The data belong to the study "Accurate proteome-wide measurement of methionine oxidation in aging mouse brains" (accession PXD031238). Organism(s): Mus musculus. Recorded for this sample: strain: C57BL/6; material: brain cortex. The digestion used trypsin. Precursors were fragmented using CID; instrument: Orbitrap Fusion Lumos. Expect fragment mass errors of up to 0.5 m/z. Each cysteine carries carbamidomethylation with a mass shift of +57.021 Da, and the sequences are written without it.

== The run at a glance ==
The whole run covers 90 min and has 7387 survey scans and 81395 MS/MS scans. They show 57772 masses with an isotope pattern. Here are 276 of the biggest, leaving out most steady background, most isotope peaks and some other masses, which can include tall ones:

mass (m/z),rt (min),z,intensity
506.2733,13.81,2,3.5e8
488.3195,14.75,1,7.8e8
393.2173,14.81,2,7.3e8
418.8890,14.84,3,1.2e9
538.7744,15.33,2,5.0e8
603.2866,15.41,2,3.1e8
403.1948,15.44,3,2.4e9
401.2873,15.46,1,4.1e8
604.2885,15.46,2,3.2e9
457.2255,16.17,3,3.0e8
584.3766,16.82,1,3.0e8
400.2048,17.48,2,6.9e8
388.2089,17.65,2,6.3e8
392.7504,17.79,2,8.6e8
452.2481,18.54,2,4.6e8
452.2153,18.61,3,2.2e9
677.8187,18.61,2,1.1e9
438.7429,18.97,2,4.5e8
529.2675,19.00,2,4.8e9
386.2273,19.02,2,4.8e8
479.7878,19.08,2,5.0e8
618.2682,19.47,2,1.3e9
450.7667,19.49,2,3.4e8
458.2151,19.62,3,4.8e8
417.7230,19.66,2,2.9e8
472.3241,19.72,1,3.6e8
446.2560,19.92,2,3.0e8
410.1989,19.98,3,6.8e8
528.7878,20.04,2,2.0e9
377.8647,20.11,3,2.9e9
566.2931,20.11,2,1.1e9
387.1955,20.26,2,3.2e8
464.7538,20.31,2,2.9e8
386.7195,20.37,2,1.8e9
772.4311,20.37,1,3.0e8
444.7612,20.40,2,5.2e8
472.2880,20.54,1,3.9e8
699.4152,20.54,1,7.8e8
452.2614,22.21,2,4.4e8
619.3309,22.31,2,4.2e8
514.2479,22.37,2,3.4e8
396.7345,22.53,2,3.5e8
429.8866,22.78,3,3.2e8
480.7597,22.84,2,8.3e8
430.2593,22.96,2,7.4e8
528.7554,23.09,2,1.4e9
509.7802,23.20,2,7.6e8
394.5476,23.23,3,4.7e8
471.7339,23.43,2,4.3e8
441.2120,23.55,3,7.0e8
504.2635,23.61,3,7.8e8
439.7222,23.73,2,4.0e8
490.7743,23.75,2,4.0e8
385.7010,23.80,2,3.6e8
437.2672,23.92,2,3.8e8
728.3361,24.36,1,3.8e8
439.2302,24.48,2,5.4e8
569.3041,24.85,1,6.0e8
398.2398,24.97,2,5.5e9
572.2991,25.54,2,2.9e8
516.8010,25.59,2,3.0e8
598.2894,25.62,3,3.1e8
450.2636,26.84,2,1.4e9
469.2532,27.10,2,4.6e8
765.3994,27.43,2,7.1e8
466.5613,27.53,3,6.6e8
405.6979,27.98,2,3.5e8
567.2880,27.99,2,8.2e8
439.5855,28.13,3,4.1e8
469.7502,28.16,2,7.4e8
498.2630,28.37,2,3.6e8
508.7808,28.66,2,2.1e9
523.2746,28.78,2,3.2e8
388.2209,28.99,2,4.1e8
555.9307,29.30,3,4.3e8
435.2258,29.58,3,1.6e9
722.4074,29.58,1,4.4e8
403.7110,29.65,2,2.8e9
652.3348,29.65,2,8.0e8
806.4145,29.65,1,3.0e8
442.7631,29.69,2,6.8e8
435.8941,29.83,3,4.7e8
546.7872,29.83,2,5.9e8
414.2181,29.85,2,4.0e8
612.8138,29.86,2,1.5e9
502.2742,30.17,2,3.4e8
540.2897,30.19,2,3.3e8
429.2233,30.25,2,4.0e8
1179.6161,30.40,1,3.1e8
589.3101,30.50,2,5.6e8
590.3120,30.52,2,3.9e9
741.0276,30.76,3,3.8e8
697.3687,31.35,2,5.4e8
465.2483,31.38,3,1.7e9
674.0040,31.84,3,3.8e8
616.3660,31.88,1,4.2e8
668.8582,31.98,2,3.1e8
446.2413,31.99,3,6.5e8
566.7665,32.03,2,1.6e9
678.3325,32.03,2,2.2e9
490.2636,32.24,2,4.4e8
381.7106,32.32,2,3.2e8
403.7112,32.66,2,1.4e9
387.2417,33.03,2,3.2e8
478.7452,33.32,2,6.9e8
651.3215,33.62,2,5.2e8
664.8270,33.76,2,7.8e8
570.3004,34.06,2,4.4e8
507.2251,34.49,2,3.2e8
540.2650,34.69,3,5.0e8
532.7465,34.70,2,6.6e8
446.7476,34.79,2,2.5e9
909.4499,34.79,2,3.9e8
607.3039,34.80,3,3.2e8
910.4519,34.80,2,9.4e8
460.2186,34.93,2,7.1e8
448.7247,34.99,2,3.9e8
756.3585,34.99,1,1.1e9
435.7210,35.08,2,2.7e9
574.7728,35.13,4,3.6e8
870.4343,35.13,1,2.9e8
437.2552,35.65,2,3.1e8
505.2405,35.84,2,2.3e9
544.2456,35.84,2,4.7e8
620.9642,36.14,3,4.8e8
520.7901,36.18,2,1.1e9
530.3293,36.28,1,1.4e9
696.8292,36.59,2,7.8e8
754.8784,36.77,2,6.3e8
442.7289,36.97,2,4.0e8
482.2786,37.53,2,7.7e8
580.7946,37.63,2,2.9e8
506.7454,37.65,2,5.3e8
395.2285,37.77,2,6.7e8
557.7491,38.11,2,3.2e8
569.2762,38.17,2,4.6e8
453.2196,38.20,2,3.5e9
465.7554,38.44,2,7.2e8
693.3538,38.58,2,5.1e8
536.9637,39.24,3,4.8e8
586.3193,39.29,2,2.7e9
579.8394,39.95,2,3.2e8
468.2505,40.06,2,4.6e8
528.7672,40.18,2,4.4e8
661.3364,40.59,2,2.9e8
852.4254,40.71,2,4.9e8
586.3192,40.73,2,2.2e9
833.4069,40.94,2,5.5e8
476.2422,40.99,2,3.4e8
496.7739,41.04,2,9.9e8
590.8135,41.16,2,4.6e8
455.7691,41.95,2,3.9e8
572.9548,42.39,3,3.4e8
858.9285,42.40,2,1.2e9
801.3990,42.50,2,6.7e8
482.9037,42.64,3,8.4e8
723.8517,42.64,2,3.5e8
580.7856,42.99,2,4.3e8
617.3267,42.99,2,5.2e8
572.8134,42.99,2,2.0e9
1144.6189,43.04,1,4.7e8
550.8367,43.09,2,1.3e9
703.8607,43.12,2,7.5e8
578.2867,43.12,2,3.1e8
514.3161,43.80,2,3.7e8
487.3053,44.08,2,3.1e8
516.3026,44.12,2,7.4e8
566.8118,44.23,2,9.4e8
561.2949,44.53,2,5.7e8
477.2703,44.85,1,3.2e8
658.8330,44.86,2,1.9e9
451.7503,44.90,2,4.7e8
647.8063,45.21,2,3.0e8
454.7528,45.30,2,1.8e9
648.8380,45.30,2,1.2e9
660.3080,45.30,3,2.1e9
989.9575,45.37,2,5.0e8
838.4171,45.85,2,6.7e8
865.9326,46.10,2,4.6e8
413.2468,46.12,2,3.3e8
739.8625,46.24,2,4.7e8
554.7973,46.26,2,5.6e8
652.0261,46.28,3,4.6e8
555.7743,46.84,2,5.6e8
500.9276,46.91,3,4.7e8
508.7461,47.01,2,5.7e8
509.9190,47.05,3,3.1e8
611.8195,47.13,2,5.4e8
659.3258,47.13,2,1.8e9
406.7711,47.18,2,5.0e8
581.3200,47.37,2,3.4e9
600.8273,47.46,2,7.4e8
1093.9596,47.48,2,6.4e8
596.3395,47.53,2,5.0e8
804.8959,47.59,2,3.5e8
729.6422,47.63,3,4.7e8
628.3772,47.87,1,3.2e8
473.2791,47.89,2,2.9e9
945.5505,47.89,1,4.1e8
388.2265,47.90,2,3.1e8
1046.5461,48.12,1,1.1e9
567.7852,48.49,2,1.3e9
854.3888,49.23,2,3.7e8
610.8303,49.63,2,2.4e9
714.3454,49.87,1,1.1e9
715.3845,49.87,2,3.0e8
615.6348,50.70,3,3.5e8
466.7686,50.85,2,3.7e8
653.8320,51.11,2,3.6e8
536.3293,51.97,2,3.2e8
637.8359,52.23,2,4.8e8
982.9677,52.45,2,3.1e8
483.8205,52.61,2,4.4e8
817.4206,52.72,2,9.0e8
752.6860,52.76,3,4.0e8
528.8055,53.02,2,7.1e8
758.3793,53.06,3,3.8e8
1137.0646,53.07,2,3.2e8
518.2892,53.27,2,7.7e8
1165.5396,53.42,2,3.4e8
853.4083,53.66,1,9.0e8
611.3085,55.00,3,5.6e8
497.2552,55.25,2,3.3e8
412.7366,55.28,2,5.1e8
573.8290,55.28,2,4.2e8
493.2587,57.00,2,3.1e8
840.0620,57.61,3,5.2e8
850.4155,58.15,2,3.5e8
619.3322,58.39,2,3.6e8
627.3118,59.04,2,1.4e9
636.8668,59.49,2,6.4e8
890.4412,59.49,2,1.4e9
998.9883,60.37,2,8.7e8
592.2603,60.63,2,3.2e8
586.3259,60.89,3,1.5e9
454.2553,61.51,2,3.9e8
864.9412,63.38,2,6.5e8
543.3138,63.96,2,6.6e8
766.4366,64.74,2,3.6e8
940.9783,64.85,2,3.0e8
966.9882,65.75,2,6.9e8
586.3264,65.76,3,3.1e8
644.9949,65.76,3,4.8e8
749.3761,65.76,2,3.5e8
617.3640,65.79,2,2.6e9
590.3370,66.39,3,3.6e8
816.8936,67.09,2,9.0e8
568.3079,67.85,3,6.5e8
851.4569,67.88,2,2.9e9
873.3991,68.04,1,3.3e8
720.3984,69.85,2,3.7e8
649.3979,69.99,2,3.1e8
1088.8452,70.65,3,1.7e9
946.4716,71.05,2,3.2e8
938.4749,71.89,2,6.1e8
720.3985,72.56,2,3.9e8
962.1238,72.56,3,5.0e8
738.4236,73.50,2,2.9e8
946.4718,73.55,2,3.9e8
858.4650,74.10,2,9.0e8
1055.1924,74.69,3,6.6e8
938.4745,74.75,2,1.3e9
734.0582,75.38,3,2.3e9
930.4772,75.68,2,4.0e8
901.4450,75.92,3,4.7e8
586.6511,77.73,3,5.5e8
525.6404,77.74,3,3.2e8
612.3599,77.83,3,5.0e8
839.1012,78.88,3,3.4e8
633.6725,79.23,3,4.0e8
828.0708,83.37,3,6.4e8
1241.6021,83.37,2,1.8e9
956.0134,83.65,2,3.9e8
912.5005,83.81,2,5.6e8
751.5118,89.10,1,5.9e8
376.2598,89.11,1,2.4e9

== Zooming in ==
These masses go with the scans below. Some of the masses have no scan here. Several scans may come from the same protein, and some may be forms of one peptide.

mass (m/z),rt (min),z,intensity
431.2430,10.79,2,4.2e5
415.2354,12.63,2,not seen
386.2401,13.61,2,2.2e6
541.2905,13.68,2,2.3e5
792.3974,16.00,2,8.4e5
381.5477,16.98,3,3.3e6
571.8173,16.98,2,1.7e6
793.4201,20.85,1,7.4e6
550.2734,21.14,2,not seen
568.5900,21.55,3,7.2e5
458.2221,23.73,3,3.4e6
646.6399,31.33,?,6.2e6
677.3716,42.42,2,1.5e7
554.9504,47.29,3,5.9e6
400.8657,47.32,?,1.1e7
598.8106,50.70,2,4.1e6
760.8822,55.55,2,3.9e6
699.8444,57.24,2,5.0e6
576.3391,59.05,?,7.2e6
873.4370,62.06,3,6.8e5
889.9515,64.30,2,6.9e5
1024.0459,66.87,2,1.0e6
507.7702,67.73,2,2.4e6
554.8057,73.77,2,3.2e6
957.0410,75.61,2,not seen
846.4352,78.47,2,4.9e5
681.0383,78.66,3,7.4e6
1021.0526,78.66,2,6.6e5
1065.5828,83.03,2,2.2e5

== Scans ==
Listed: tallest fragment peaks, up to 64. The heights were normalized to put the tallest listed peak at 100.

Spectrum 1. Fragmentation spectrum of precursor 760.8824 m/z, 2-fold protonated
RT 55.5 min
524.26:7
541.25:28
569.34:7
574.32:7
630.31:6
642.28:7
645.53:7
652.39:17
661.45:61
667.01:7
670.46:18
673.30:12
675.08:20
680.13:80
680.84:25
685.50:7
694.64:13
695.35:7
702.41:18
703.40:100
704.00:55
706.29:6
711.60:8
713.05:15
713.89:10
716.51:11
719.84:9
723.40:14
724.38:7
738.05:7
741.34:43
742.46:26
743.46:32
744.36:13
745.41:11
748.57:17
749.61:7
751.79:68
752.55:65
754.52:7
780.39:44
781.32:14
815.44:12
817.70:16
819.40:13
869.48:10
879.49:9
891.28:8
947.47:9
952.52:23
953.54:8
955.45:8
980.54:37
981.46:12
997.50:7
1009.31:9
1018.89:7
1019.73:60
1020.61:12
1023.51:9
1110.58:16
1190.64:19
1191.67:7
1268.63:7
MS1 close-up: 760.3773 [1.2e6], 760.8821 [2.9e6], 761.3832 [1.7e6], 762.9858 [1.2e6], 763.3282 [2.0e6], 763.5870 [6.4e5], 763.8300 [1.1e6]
Peptide candidates:
1. SGDAPITVQQLGTAY	99%
Peak labels:
ion	m/z
y5	524.26
b6	541.25
b7	642.28
y6	652.39
b8-H2O	723.40
b8	741.34
b8 iso1	742.46
p-H2O^2+	751.79
y7	780.39
y7 iso1	781.32
b9	869.48
y8	879.49
y9	980.54
y9 iso1	981.46
b10	997.50
b11	1110.58
y11	1190.64
y11 iso1	1191.67
b13	1268.63

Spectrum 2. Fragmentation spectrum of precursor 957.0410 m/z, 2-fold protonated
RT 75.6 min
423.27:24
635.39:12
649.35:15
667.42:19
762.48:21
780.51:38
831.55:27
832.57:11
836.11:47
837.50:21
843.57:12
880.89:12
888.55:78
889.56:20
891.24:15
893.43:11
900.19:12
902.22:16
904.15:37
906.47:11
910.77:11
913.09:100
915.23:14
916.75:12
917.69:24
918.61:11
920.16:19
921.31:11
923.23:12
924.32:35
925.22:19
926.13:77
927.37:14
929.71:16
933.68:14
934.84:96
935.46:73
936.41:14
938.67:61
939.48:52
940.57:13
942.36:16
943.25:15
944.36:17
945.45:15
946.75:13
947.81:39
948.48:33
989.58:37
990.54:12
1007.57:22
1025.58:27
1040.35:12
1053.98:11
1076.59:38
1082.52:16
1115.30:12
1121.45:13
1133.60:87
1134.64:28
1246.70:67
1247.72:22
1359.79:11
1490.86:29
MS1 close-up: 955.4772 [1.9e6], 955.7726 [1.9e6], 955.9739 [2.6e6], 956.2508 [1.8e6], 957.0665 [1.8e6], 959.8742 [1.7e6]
Peptide candidates:
1. GGQPLTILGSTGPVLVFEK	99%
Peak labels:
ion	m/z
y3	423.27
y5	635.39
b7-H2O	649.35
b7	667.42
b8-H2O	762.48
b8	780.51
y7	831.55
y7 iso1	832.57
y16^2+	836.11
b9	837.50
y8	888.55
y8 iso1	889.56
y17^2+	900.19
b10-H2O	906.47
p-H2O^2+	947.81
y9	989.58
y9 iso1	990.54
b11-H2O	1007.57
b11	1025.58
y10	1076.59
b12	1082.52
y11	1133.60
y11 iso1	1134.64
y12	1246.70
y12 iso1	1247.72
y13	1359.79
b16	1490.86

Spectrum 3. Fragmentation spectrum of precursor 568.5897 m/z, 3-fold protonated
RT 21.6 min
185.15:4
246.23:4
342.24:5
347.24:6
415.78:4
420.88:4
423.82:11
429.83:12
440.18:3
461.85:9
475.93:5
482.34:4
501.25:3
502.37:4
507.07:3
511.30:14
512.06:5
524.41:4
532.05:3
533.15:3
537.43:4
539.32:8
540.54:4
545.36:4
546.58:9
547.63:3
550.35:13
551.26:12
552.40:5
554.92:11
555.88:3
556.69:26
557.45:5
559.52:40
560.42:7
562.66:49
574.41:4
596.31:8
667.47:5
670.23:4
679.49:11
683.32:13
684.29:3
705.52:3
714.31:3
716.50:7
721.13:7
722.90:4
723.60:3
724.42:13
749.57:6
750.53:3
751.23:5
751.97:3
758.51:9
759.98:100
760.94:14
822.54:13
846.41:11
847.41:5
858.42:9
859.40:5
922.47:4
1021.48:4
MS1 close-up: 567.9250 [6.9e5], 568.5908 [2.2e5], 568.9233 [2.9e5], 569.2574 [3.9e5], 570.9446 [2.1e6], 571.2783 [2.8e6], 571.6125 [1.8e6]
Peptide candidates: not identified

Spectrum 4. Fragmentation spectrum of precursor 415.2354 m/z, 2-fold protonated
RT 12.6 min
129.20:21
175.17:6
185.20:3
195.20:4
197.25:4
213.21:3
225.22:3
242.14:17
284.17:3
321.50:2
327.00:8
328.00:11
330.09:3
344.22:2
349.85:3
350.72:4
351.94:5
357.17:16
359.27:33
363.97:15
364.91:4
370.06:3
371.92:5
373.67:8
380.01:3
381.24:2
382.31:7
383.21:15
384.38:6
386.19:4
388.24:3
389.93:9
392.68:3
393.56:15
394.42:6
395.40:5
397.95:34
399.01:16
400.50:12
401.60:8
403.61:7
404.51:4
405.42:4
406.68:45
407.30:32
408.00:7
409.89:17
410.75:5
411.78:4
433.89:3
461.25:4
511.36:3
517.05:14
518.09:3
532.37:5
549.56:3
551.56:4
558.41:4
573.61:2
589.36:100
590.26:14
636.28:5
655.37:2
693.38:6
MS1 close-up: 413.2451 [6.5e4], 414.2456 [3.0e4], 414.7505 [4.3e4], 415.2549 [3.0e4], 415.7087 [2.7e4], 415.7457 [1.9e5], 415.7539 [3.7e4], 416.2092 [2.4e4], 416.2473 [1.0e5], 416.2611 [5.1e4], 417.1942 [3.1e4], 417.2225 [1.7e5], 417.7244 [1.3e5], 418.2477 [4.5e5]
Peptide candidates:
1. RDKASPR	25%
2. AARATSPR	20%
3. RLNSSPR	10%
Peak labels (top candidate):
ion	m/z
a1	129.20
y1	175.17
y3	359.27
b3-H2O	382.31
b3-NH3	383.21
b3	400.50

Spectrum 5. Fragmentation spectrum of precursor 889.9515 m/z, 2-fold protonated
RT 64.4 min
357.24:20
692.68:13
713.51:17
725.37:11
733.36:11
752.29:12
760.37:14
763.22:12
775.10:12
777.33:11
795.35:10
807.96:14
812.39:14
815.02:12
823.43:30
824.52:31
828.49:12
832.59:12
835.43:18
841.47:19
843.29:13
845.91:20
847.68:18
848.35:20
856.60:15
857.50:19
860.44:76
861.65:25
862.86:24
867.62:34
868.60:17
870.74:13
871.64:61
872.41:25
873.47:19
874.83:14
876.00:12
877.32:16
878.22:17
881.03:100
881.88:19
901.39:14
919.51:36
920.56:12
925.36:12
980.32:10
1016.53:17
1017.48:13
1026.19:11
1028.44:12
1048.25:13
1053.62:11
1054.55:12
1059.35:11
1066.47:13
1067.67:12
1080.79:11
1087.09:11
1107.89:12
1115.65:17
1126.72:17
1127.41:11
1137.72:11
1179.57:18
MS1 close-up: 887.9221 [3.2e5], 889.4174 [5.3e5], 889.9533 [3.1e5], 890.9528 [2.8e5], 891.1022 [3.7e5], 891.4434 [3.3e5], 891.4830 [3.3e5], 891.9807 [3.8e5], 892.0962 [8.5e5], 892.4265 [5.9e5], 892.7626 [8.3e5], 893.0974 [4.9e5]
Peptide candidates:
1. EIYQTQGVFLDQPLQ	90%
Peak labels:
ion	m/z
y3	357.24
y6	713.51
y7	860.44
p-H2O^2+	881.03
b8-H2O	901.39
b8	919.51
b8 iso1	920.56
y9	1016.53
y9 iso1	1017.48
b9	1066.47
b10	1179.57

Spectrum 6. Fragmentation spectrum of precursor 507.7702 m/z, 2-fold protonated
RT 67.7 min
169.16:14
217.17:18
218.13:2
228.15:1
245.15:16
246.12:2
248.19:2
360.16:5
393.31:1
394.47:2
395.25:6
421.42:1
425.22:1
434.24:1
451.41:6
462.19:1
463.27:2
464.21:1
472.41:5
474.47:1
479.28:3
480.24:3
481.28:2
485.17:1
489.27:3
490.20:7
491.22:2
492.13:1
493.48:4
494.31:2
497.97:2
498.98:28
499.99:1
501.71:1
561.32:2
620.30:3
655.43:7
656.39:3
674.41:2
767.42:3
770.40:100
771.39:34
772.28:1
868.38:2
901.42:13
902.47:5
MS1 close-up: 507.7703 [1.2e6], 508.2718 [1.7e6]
Peptide candidates:
1. LMDFLFTK	99%
Peak labels:
ion	m/z
a2	217.17
b2	245.15
y2	248.19
b3	360.16
y3	395.25
y7^2+	451.41
a4	479.28
b4-H2O	489.27
p-H2O^2+	498.98
b5	620.30
y5	655.43
y5 iso1	656.39
b6	767.42
y6	770.40
y6 iso1	771.39
b7	868.38
y7	901.42
y7 iso1	902.47

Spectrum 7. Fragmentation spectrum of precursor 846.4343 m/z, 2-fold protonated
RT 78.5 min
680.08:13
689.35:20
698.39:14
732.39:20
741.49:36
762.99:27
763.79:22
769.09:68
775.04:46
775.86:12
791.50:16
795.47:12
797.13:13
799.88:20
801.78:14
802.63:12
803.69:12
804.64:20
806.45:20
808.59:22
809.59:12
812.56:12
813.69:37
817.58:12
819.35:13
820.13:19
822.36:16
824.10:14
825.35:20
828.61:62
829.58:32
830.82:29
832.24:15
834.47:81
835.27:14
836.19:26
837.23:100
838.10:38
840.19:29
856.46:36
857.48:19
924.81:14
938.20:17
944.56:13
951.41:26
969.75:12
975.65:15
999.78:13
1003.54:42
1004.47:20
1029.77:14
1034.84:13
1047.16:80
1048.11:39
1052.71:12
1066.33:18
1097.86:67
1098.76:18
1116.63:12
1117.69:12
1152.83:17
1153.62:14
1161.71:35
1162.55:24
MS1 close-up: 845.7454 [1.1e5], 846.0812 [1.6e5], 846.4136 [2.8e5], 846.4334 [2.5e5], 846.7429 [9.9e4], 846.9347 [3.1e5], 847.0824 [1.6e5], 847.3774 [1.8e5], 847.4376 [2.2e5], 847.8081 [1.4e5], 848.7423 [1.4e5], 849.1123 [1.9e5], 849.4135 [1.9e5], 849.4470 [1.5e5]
Peptide candidates:
1. EVFAELFDPVIQER	70%
Peak labels:
ion	m/z
b6	689.35
y6	741.49
p-H2O^2+	837.23
y7	856.46
y7 iso1	857.48
b8	951.41
y8	1003.54
y8 iso1	1004.47
y9	1116.63

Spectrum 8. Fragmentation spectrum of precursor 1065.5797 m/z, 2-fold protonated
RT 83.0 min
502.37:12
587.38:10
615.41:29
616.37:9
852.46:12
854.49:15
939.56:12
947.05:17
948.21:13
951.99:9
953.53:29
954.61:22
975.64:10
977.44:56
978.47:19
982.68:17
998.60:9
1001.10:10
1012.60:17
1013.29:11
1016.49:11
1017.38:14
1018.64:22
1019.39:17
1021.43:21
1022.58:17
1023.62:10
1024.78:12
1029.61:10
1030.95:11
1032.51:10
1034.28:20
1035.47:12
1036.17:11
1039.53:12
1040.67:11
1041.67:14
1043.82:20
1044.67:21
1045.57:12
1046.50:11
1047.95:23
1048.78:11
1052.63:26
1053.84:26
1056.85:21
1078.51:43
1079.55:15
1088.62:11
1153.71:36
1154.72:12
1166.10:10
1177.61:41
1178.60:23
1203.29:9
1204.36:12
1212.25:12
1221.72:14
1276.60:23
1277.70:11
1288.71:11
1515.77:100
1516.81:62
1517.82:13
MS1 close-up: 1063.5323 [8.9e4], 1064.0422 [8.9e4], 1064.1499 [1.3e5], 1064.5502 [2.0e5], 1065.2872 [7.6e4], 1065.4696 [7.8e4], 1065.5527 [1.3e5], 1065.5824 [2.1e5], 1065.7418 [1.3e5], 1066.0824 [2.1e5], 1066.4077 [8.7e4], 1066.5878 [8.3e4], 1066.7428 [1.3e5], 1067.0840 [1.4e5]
Peptide candidates:
1. GFLLALPAAVVTPEAAAEAYR	90%
Peak labels:
ion	m/z
b5	502.37
a6	587.38
b6	615.41
b6 iso1	616.37
b9	854.49
b10	953.53
b10 iso1	954.61
y9	977.44
y9 iso1	978.47
b11	1052.63
p-H2O^2+	1056.85
y10	1078.51
y10 iso1	1079.55
b12	1153.71
b12 iso1	1154.72
y11	1177.61
y11 iso1	1178.60
y12	1276.60
y12 iso1	1277.70
y15	1515.77
y15 iso1	1516.81

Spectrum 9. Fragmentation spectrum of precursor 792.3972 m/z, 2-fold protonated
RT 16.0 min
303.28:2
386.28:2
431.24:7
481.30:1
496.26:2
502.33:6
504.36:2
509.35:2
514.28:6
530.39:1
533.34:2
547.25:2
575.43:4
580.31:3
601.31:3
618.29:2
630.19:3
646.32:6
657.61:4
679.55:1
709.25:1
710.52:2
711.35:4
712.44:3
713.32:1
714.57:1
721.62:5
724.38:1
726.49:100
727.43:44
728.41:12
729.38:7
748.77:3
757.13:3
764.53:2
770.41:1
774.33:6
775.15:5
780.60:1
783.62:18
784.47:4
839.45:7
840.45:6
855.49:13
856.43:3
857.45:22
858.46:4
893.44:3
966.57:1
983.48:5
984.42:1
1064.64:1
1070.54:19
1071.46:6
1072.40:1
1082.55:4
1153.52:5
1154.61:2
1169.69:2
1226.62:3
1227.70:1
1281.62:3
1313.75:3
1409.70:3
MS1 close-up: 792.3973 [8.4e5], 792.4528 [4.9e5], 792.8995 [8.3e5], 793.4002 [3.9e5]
Peptide candidates:
1. AAQSGVSQQPQAQQR	99%
Peak labels:
ion	m/z
y2	303.28
y3	431.24
y4	502.33
b6	514.28
b7	601.31
b8-H2O	711.35
y13^2+	721.62
y6	727.43
y6 iso1	728.41
b8	729.38
y14^2+	757.13
p-H2O^2+	783.62
b9-H2O	839.45
y7	855.49
y7 iso1	856.43
b9	857.45
b9 iso1	858.46
y8	983.48
y8 iso1	984.42
y9	1070.54
y9 iso1	1071.46
b11	1082.55
b12	1153.52
b12 iso1	1154.61
y11	1226.62
y11 iso1	1227.70
b13	1281.62
y12	1313.75
b14	1409.70

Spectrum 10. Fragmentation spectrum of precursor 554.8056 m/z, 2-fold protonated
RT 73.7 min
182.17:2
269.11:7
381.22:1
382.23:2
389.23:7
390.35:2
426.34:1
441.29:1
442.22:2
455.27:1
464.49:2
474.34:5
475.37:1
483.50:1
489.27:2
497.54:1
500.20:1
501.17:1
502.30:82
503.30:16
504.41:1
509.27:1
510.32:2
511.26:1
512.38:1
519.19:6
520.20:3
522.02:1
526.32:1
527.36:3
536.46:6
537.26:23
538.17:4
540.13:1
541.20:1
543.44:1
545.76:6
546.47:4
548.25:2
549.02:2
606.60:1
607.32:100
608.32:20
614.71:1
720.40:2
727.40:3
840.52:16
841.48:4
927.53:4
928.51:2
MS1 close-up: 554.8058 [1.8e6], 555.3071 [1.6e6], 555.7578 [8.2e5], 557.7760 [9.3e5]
Peptide candidates:
1. LFQIPQISY	99%
Peak labels:
ion	m/z
y1	182.17
y2	269.11
b3	389.23
b3 iso1	390.35
a4	474.34
b4	502.30
b4 iso1	503.30
y4	510.32
p-H2O^2+	545.76
y5	607.32
y5 iso1	608.32
b6	727.40
b7	840.52
b7 iso1	841.48
b8	927.53
b8 iso1	928.51

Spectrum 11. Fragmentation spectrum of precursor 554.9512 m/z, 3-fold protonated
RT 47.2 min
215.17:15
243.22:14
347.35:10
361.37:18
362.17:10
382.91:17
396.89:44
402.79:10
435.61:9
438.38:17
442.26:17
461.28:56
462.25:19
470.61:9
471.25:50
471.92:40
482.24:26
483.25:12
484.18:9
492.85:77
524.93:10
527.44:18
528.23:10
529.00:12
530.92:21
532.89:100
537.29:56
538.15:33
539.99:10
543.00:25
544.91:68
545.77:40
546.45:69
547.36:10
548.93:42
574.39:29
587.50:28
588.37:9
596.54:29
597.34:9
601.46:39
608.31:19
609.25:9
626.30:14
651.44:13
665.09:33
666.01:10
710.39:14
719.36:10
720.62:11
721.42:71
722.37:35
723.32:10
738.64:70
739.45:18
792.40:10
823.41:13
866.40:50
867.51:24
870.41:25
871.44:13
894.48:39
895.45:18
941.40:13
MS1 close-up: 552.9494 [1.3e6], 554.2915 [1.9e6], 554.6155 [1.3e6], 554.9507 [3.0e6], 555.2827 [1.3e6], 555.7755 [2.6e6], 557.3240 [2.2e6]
Peptide candidates:
1. GEFHHIAM[+15.9949]FLVQSK via the M+3 peak	80%
Peak labels:
ion	m/z
b6^2+ or y6^2+	361.37
b7^2+	396.89
y4	461.28
y4 iso1	462.25
b4	471.25
y5	574.39
b5	608.31
b5 iso1	609.25
y6 or b6	721.42
b7	792.40

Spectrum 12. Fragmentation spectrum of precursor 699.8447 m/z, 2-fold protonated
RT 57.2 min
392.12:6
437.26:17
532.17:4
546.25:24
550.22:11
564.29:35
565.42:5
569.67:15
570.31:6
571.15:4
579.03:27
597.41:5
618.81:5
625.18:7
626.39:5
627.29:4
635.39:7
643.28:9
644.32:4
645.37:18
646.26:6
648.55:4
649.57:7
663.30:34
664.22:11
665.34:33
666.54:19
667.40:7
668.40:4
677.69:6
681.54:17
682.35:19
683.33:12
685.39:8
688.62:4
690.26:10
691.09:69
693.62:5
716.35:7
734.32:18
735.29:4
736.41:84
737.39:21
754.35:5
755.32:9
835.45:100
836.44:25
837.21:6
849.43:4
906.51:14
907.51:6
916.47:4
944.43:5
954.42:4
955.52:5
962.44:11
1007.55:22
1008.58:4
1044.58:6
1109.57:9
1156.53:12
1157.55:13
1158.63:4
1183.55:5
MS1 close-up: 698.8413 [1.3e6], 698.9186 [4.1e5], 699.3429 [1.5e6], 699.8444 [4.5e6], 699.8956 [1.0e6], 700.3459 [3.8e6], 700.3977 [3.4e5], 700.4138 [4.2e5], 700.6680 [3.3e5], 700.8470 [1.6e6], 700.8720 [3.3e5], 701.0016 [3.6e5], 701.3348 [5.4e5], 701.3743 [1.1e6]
Peptide candidates:
1. LEM[+15.9949]TAVADIFDR via the M+2 peak	99%
Peak labels:
ion	m/z
y3	437.26
y4	550.22
b6-H2O	643.28
b6-H2O iso1	644.32
y5	665.34
y6	736.41
y6 iso1	737.39
y7	835.45
y7 iso1	836.44
y8	906.51
y8 iso1	907.51
y9	1007.55
y9 iso1	1008.58

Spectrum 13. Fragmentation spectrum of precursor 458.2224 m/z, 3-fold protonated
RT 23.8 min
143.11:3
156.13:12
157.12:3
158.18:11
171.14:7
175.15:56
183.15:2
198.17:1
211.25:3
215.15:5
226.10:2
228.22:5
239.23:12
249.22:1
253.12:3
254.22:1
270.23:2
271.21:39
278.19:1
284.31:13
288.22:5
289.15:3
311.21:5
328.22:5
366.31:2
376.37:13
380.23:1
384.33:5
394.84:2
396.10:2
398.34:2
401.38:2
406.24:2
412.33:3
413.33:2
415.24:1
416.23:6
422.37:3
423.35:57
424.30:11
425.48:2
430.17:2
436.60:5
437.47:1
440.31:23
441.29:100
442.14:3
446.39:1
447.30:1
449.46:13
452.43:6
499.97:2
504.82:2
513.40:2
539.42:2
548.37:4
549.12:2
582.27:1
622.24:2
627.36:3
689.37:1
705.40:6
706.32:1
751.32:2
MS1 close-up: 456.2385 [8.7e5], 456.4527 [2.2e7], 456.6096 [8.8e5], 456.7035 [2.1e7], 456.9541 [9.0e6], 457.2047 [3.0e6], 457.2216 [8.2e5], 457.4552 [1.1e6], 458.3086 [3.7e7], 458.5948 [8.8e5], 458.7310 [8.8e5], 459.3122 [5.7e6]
Peptide candidates:
1. M[+15.9949]QSSGIPDGGHIR via the M+2 peak	60%
Peak labels:
ion	m/z
y1-NH3	158.18
y1	175.15
y2-NH3	271.21
y2	288.22
y7^2+	376.37
y11^2+	548.37
y7	751.32

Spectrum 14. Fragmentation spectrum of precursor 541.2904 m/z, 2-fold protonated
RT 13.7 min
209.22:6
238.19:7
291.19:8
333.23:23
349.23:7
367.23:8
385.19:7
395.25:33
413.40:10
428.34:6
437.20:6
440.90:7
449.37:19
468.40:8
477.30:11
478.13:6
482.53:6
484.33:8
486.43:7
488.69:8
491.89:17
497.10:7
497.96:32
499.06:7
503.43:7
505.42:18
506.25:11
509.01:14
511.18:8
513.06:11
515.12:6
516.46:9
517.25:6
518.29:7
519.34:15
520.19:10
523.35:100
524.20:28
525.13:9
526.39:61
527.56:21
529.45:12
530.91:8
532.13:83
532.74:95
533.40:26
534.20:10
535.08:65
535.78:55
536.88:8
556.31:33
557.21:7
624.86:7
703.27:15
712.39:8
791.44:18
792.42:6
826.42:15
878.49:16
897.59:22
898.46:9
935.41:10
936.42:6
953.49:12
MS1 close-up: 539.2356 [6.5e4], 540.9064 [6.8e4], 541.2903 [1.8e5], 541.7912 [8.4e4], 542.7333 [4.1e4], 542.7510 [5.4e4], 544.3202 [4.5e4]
Peptide candidates:
1. SPANRPPASGK	99%
Peak labels:
ion	m/z
b3-H2O	238.19
y3	291.19
y9^2+	449.37
y10^2+	497.96
b5	526.39
b5 iso1	527.56
p-H2O^2+	532.74
y6	556.31
y6 iso1	557.21
y7	712.39
b8	791.44
b8 iso1	792.42
y8	826.42
b9	878.49
y9	897.59
y9 iso1	898.46
b10	935.41
b10 iso1	936.42

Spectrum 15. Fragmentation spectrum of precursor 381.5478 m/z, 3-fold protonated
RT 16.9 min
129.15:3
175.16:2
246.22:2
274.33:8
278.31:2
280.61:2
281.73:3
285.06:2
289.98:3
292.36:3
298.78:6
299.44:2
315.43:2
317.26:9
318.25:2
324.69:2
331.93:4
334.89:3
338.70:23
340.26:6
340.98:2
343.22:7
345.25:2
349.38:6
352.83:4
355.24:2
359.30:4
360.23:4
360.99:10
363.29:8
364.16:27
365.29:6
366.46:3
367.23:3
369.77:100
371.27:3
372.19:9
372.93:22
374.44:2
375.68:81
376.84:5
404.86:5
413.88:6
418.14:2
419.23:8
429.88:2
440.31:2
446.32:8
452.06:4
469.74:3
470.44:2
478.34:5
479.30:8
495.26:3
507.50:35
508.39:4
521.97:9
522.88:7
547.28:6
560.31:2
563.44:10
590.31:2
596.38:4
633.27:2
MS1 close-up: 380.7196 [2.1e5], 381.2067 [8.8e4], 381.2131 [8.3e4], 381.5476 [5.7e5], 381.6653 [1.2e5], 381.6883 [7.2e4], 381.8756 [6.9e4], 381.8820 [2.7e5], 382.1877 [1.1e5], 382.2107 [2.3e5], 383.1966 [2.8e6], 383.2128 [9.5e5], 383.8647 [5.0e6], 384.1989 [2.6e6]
Peptide candidates:
1. QRPLTTEAAR	99%
Peak labels:
ion	m/z
y1	175.16
y2	246.22
y3	317.26
b3-H2O	364.16
y7-H2O^2+	372.19
p-H2O^3+	375.68
y4	446.32
b4	495.26
y9^2+	507.50
y5	547.28
b5	596.38

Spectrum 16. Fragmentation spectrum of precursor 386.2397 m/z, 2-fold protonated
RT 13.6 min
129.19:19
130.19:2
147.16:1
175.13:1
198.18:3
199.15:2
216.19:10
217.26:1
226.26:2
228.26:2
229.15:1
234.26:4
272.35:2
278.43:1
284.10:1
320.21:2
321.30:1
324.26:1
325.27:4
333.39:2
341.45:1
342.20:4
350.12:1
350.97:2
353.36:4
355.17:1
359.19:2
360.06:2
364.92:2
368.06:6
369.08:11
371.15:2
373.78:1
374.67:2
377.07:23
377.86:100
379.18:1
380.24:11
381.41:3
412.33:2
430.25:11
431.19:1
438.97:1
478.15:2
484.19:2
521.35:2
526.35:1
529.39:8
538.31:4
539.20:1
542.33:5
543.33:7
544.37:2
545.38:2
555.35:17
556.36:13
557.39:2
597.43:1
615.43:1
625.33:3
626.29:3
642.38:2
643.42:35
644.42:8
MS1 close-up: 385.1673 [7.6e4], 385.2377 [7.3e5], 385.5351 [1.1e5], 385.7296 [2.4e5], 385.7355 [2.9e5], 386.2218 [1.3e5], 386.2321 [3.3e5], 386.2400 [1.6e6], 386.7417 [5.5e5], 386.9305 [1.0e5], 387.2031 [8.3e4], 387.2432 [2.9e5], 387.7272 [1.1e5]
Peptide candidates:
1. KNVPVSK	99%
Peak labels:
ion	m/z
y1-H2O	129.19
b2-NH3	226.26
y2	234.26
b3-NH3	325.27
b3	342.20
p-H2O^2+	377.07
y4	430.25
y4 iso1	431.19
b5-NH3	521.35
y5	529.39
b5	538.31
b5 iso1	539.20
y6	643.42
y6 iso1	644.42

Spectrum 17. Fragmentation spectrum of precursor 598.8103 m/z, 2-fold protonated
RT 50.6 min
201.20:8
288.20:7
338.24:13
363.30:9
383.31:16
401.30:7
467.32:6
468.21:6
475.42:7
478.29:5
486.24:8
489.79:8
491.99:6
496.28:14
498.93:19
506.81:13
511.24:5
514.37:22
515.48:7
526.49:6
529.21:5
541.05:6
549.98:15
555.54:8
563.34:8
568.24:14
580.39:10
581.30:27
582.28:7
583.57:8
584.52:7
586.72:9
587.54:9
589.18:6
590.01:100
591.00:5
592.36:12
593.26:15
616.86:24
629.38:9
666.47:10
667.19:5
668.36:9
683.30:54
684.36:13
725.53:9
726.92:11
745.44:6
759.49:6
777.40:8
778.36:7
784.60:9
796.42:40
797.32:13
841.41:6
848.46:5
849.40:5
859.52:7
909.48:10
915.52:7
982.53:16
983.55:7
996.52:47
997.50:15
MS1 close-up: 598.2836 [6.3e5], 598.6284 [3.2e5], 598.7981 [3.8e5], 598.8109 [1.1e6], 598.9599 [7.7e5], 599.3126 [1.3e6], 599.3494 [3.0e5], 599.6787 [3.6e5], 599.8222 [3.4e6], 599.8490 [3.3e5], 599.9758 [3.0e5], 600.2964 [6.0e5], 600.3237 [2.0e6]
Peptide candidates:
1. SLSLLDTEYR	99%
Peak labels:
ion	m/z
b2	201.20
b3	288.20
y2	338.24
b4-H2O	383.31
b4	401.30
y3	467.32
b5-H2O	496.28
y8^2+	498.93
b5	514.37
b5 iso1	515.48
y9^2+	555.54
y4	568.24
p-H2O^2+	590.01
b6	629.38
y5	683.30
y5 iso1	684.36
y6	796.42
y6 iso1	797.32
b8-H2O	841.41
b8	859.52
y7	909.48
y8	996.52
y8 iso1	997.50

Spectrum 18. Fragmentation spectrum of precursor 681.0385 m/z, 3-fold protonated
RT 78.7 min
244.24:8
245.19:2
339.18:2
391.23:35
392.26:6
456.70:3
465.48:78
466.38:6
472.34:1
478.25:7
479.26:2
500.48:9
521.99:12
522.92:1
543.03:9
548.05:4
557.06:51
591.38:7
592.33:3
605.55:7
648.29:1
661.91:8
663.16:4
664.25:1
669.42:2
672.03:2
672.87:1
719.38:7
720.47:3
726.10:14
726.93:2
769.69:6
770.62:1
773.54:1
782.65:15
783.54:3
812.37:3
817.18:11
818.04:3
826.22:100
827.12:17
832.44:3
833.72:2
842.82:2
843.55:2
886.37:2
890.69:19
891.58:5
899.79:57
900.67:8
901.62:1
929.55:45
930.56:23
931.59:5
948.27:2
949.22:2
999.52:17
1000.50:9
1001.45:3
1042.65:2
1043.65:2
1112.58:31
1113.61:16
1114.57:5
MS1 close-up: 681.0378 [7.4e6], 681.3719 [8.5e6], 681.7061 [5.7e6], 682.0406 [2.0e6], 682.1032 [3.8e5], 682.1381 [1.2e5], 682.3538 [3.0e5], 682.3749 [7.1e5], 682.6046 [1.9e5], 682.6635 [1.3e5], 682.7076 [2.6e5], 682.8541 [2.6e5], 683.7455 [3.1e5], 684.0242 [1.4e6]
Peptide candidates:
1. ILHIDDYELPLQLSFPK	99%
Peak labels:
ion	m/z
y2	244.24
y3	391.23
y3 iso1	392.26
y8^2+	465.48
y4	478.25
y4 iso1	479.26
b8^2+	500.48
y9^2+	521.99
b9^2+	557.06
y5	591.38
b11^2+	661.91
y6	719.38
y6 iso1	720.47
b12^2+	726.10
b13^2+	782.65
b14-H2O^2+	817.18
b14^2+	826.22
y7	832.44
b15-H2O^2+	890.69
b15^2+	899.79
y8	929.55
y8 iso1	930.56
b16^2+	948.27
b8	999.52
b8 iso1	1000.50
y9	1042.65
y9 iso1	1043.65
b9	1112.58
b9 iso1	1113.61

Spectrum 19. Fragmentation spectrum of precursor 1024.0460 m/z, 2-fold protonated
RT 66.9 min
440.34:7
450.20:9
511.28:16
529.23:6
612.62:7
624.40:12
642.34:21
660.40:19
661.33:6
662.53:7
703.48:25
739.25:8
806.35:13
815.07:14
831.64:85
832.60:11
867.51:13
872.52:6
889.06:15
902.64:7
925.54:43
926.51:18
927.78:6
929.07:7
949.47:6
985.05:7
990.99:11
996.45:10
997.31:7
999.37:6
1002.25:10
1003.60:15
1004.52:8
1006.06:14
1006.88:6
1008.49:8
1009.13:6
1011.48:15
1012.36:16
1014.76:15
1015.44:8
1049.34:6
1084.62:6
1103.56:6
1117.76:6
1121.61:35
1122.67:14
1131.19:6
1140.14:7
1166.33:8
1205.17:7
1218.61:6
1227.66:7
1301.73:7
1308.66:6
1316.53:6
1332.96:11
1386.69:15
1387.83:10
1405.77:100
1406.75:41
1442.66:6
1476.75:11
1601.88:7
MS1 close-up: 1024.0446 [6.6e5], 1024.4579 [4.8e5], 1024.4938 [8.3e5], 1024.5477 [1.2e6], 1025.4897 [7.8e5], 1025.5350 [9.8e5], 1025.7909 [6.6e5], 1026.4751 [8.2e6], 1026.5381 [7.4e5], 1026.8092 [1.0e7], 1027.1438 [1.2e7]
Peptide candidates:
1. LSLWAAPPGPPLSGGLSPDSK	75%
Peak labels:
ion	m/z
y11^2+	529.23
b6-H2O	624.40
b6	642.34
y7	703.48
b7 or y16^2+	739.25
y18^2+	867.51
y14	1308.66
y15	1405.77
y15 iso1	1406.75
y16	1476.75
b17	1601.88

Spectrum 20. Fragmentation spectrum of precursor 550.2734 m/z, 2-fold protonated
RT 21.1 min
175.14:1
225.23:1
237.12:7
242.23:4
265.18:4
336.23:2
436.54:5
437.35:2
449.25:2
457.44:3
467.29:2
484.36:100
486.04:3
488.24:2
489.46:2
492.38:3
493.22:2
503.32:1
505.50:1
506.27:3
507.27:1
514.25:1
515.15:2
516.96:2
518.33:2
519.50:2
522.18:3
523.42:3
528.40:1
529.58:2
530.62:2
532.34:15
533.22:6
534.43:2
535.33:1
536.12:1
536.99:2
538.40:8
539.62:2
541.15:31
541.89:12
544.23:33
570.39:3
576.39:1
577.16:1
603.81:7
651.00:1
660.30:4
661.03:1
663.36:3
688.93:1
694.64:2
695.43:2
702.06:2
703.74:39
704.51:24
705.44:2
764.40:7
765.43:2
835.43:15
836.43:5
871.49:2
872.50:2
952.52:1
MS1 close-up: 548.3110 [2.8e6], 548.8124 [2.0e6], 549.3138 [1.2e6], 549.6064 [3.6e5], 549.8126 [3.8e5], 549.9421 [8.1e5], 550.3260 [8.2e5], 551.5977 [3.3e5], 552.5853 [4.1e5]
Peptide candidates:
1. TYATSSNLSR	99%
Peak labels:
ion	m/z
a2	237.12
b2	265.18
b3	336.23
b5-H2O	506.27
p-H2O^2+	541.15
y6	663.36
y7	764.40
y7 iso1	765.43
y8	835.43
y8 iso1	836.43

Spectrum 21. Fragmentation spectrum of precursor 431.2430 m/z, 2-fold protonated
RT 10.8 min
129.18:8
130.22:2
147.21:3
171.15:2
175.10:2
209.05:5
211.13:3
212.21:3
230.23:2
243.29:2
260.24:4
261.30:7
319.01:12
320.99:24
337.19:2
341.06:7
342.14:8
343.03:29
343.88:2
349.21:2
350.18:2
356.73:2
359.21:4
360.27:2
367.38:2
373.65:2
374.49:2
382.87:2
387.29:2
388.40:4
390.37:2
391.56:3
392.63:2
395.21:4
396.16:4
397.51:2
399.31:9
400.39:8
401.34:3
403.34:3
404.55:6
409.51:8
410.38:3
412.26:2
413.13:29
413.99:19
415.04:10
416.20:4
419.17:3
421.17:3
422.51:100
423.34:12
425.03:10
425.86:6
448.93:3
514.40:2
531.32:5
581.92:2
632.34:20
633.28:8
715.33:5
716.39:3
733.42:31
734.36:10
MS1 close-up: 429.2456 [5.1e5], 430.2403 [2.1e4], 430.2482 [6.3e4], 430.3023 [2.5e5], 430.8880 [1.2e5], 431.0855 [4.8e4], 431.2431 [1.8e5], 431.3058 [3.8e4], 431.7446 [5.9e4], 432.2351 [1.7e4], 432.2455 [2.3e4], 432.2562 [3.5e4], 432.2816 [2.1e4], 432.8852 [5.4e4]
Peptide candidates:
1. KTTTASPR	95%
Peak labels:
ion	m/z
y1	175.10
b2-H2O	212.21
b2	230.23
y3	359.21
y4-NH3	413.13
p-H2O^2+	422.51
y5	531.32
y6	632.34
y6 iso1	633.28
y7-H2O	715.33
y7	733.42
y7 iso1	734.36

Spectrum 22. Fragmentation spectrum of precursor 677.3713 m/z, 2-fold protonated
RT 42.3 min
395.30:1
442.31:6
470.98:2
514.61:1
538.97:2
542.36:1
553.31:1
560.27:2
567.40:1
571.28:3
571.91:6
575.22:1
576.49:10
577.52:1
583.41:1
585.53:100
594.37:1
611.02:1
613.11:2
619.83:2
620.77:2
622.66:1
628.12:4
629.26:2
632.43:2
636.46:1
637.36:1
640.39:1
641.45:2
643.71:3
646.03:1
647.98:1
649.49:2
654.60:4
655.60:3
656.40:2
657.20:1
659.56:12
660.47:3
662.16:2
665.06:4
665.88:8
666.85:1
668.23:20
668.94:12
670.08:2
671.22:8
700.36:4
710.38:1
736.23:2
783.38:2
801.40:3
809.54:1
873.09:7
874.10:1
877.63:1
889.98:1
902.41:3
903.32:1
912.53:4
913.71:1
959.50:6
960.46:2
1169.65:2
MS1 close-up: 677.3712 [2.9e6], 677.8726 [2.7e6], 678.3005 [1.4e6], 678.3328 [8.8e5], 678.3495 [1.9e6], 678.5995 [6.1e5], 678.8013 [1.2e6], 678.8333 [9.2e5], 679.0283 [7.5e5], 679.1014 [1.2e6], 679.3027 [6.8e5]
Peptide candidates:
1. LAPLGTTEEPLGR	99%
Peak labels:
ion	m/z
y4	442.31
y5	571.28
y11-H2O^2+	576.49
y11^2+	585.53
p-H2O^2+	668.23
y6	700.36
y7	801.40
y8	902.41
y8 iso1	903.32
b9	912.53
b9 iso1	913.71
y9	959.50
y9 iso1	960.46

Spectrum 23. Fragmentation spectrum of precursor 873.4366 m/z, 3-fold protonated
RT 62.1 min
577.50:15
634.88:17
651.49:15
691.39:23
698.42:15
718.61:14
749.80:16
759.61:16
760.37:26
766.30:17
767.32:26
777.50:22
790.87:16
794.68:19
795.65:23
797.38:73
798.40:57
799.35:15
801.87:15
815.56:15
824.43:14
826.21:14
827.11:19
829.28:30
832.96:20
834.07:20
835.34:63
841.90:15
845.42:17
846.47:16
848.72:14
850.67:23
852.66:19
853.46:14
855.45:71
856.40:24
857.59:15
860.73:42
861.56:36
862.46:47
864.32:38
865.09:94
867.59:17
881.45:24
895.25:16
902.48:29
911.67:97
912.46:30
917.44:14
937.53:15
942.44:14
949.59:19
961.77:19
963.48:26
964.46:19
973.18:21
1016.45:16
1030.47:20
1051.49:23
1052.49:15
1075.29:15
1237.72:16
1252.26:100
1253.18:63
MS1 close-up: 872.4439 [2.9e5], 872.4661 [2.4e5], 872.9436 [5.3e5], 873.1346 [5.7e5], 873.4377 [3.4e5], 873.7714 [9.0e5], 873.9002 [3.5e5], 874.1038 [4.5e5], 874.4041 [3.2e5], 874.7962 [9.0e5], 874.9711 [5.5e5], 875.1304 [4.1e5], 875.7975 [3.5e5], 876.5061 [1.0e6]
Peptide candidates:
1. DGEPIDAVPLTELPAASSGPVQDSRP	90%
Peak labels:
ion	m/z
y13^2+	634.88
y14^2+	691.39
b7	698.42
b16^2+	795.65
b8	797.38
y8	855.45
y8 iso1	856.40
p-H2O^3+	867.59
y18^2+	911.67
y9	942.44
b12	1237.72
y25^2+ or b25^2+	1252.26

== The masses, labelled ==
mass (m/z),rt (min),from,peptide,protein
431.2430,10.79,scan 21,KTTTASPR,Macf1
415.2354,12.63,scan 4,RDKASPR (only a guess),"Ssr1, if the peptide is right"
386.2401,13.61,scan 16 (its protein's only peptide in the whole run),KNVPVSK,Serpinb8 (rests on one peptide)
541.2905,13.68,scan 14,SPANRPPASGK,Prr36
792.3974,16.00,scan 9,AAQSGVSQQPQAQQR,Sorbs1
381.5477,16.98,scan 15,QRPLTTEAAR,Prr36
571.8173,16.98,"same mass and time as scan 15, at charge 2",QRPLTTEAAR,Prr36
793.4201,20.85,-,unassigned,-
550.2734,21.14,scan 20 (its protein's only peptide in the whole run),TYATSSNLSR,Scrt2 (or a close relative) (rests on one peptide)
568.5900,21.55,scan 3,unassigned,-
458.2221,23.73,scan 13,M[+15.9949]QSSGIPDGGHIR via the M+2 peak (uncertain),"Ubr4, if the peptide is right"
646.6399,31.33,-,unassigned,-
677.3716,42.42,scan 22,LAPLGTTEEPLGR,Agap2
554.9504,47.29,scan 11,GEFHHIAM[+15.9949]FLVQSK via the M+3 peak (uncertain),"Dpp10, if the peptide is right"
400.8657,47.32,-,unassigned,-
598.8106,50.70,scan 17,SLSLLDTEYR,Igsf21
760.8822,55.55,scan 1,SGDAPITVQQLGTAY,Sfxn3
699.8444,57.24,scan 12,LEM[+15.9949]TAVADIFDR via the M+2 peak,Macf1
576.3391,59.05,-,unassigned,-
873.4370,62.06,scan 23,DGEPIDAVPLTELPAASSGPVQDSRP,Igsf21
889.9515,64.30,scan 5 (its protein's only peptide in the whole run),EIYQTQGVFLDQPLQ,Ddhd2 (rests on one peptide)
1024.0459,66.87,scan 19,LSLWAAPPGPPLSGGLSPDSK (uncertain),"Agap2, if the peptide is right"
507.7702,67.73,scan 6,LMDFLFTK,Slc4a10
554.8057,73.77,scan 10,LFQIPQISY,Grm2 (or a close relative)
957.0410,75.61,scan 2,GGQPLTILGSTGPVLVFEK,Slc4a10
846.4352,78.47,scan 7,EVFAELFDPVIQER (uncertain),"Ckmt1, if the peptide is right"
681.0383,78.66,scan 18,ILHIDDYELPLQLSFPK,Dpp10
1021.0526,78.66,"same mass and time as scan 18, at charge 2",ILHIDDYELPLQLSFPK,Dpp10
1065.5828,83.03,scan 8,GFLLALPAAVVTPEAAAEAYR,Pik3r2

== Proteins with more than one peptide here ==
- Scans 2 and 6: 2 peptides of Sodium-driven chloride bicarbonate exchanger (Slc4a10, Q5DTL9). These scans cover residues 559-577 and 1022-1029 of its 1118 residues.
- Scans 12 and 21: 2 peptides of Microtubule-actin cross-linking factor 1, isoforms 1/2/3/4 (Macf1, Q9QXZ0). These scans cover residues 7040-7051 and 7341-7348 of its 7354 residues.
- Scans 14 and 15: 2 peptides of Proline rich 36 (Prr36, E9PV26). These scans cover residues 121-131 and 234-243 of its 1098 residues.
- Scans 17 and 23: 2 peptides of Immunoglobulin superfamily member 21 (Igsf21, Q7TNR6). These scans cover residues 186-211 and 228-237 of its 468 residues.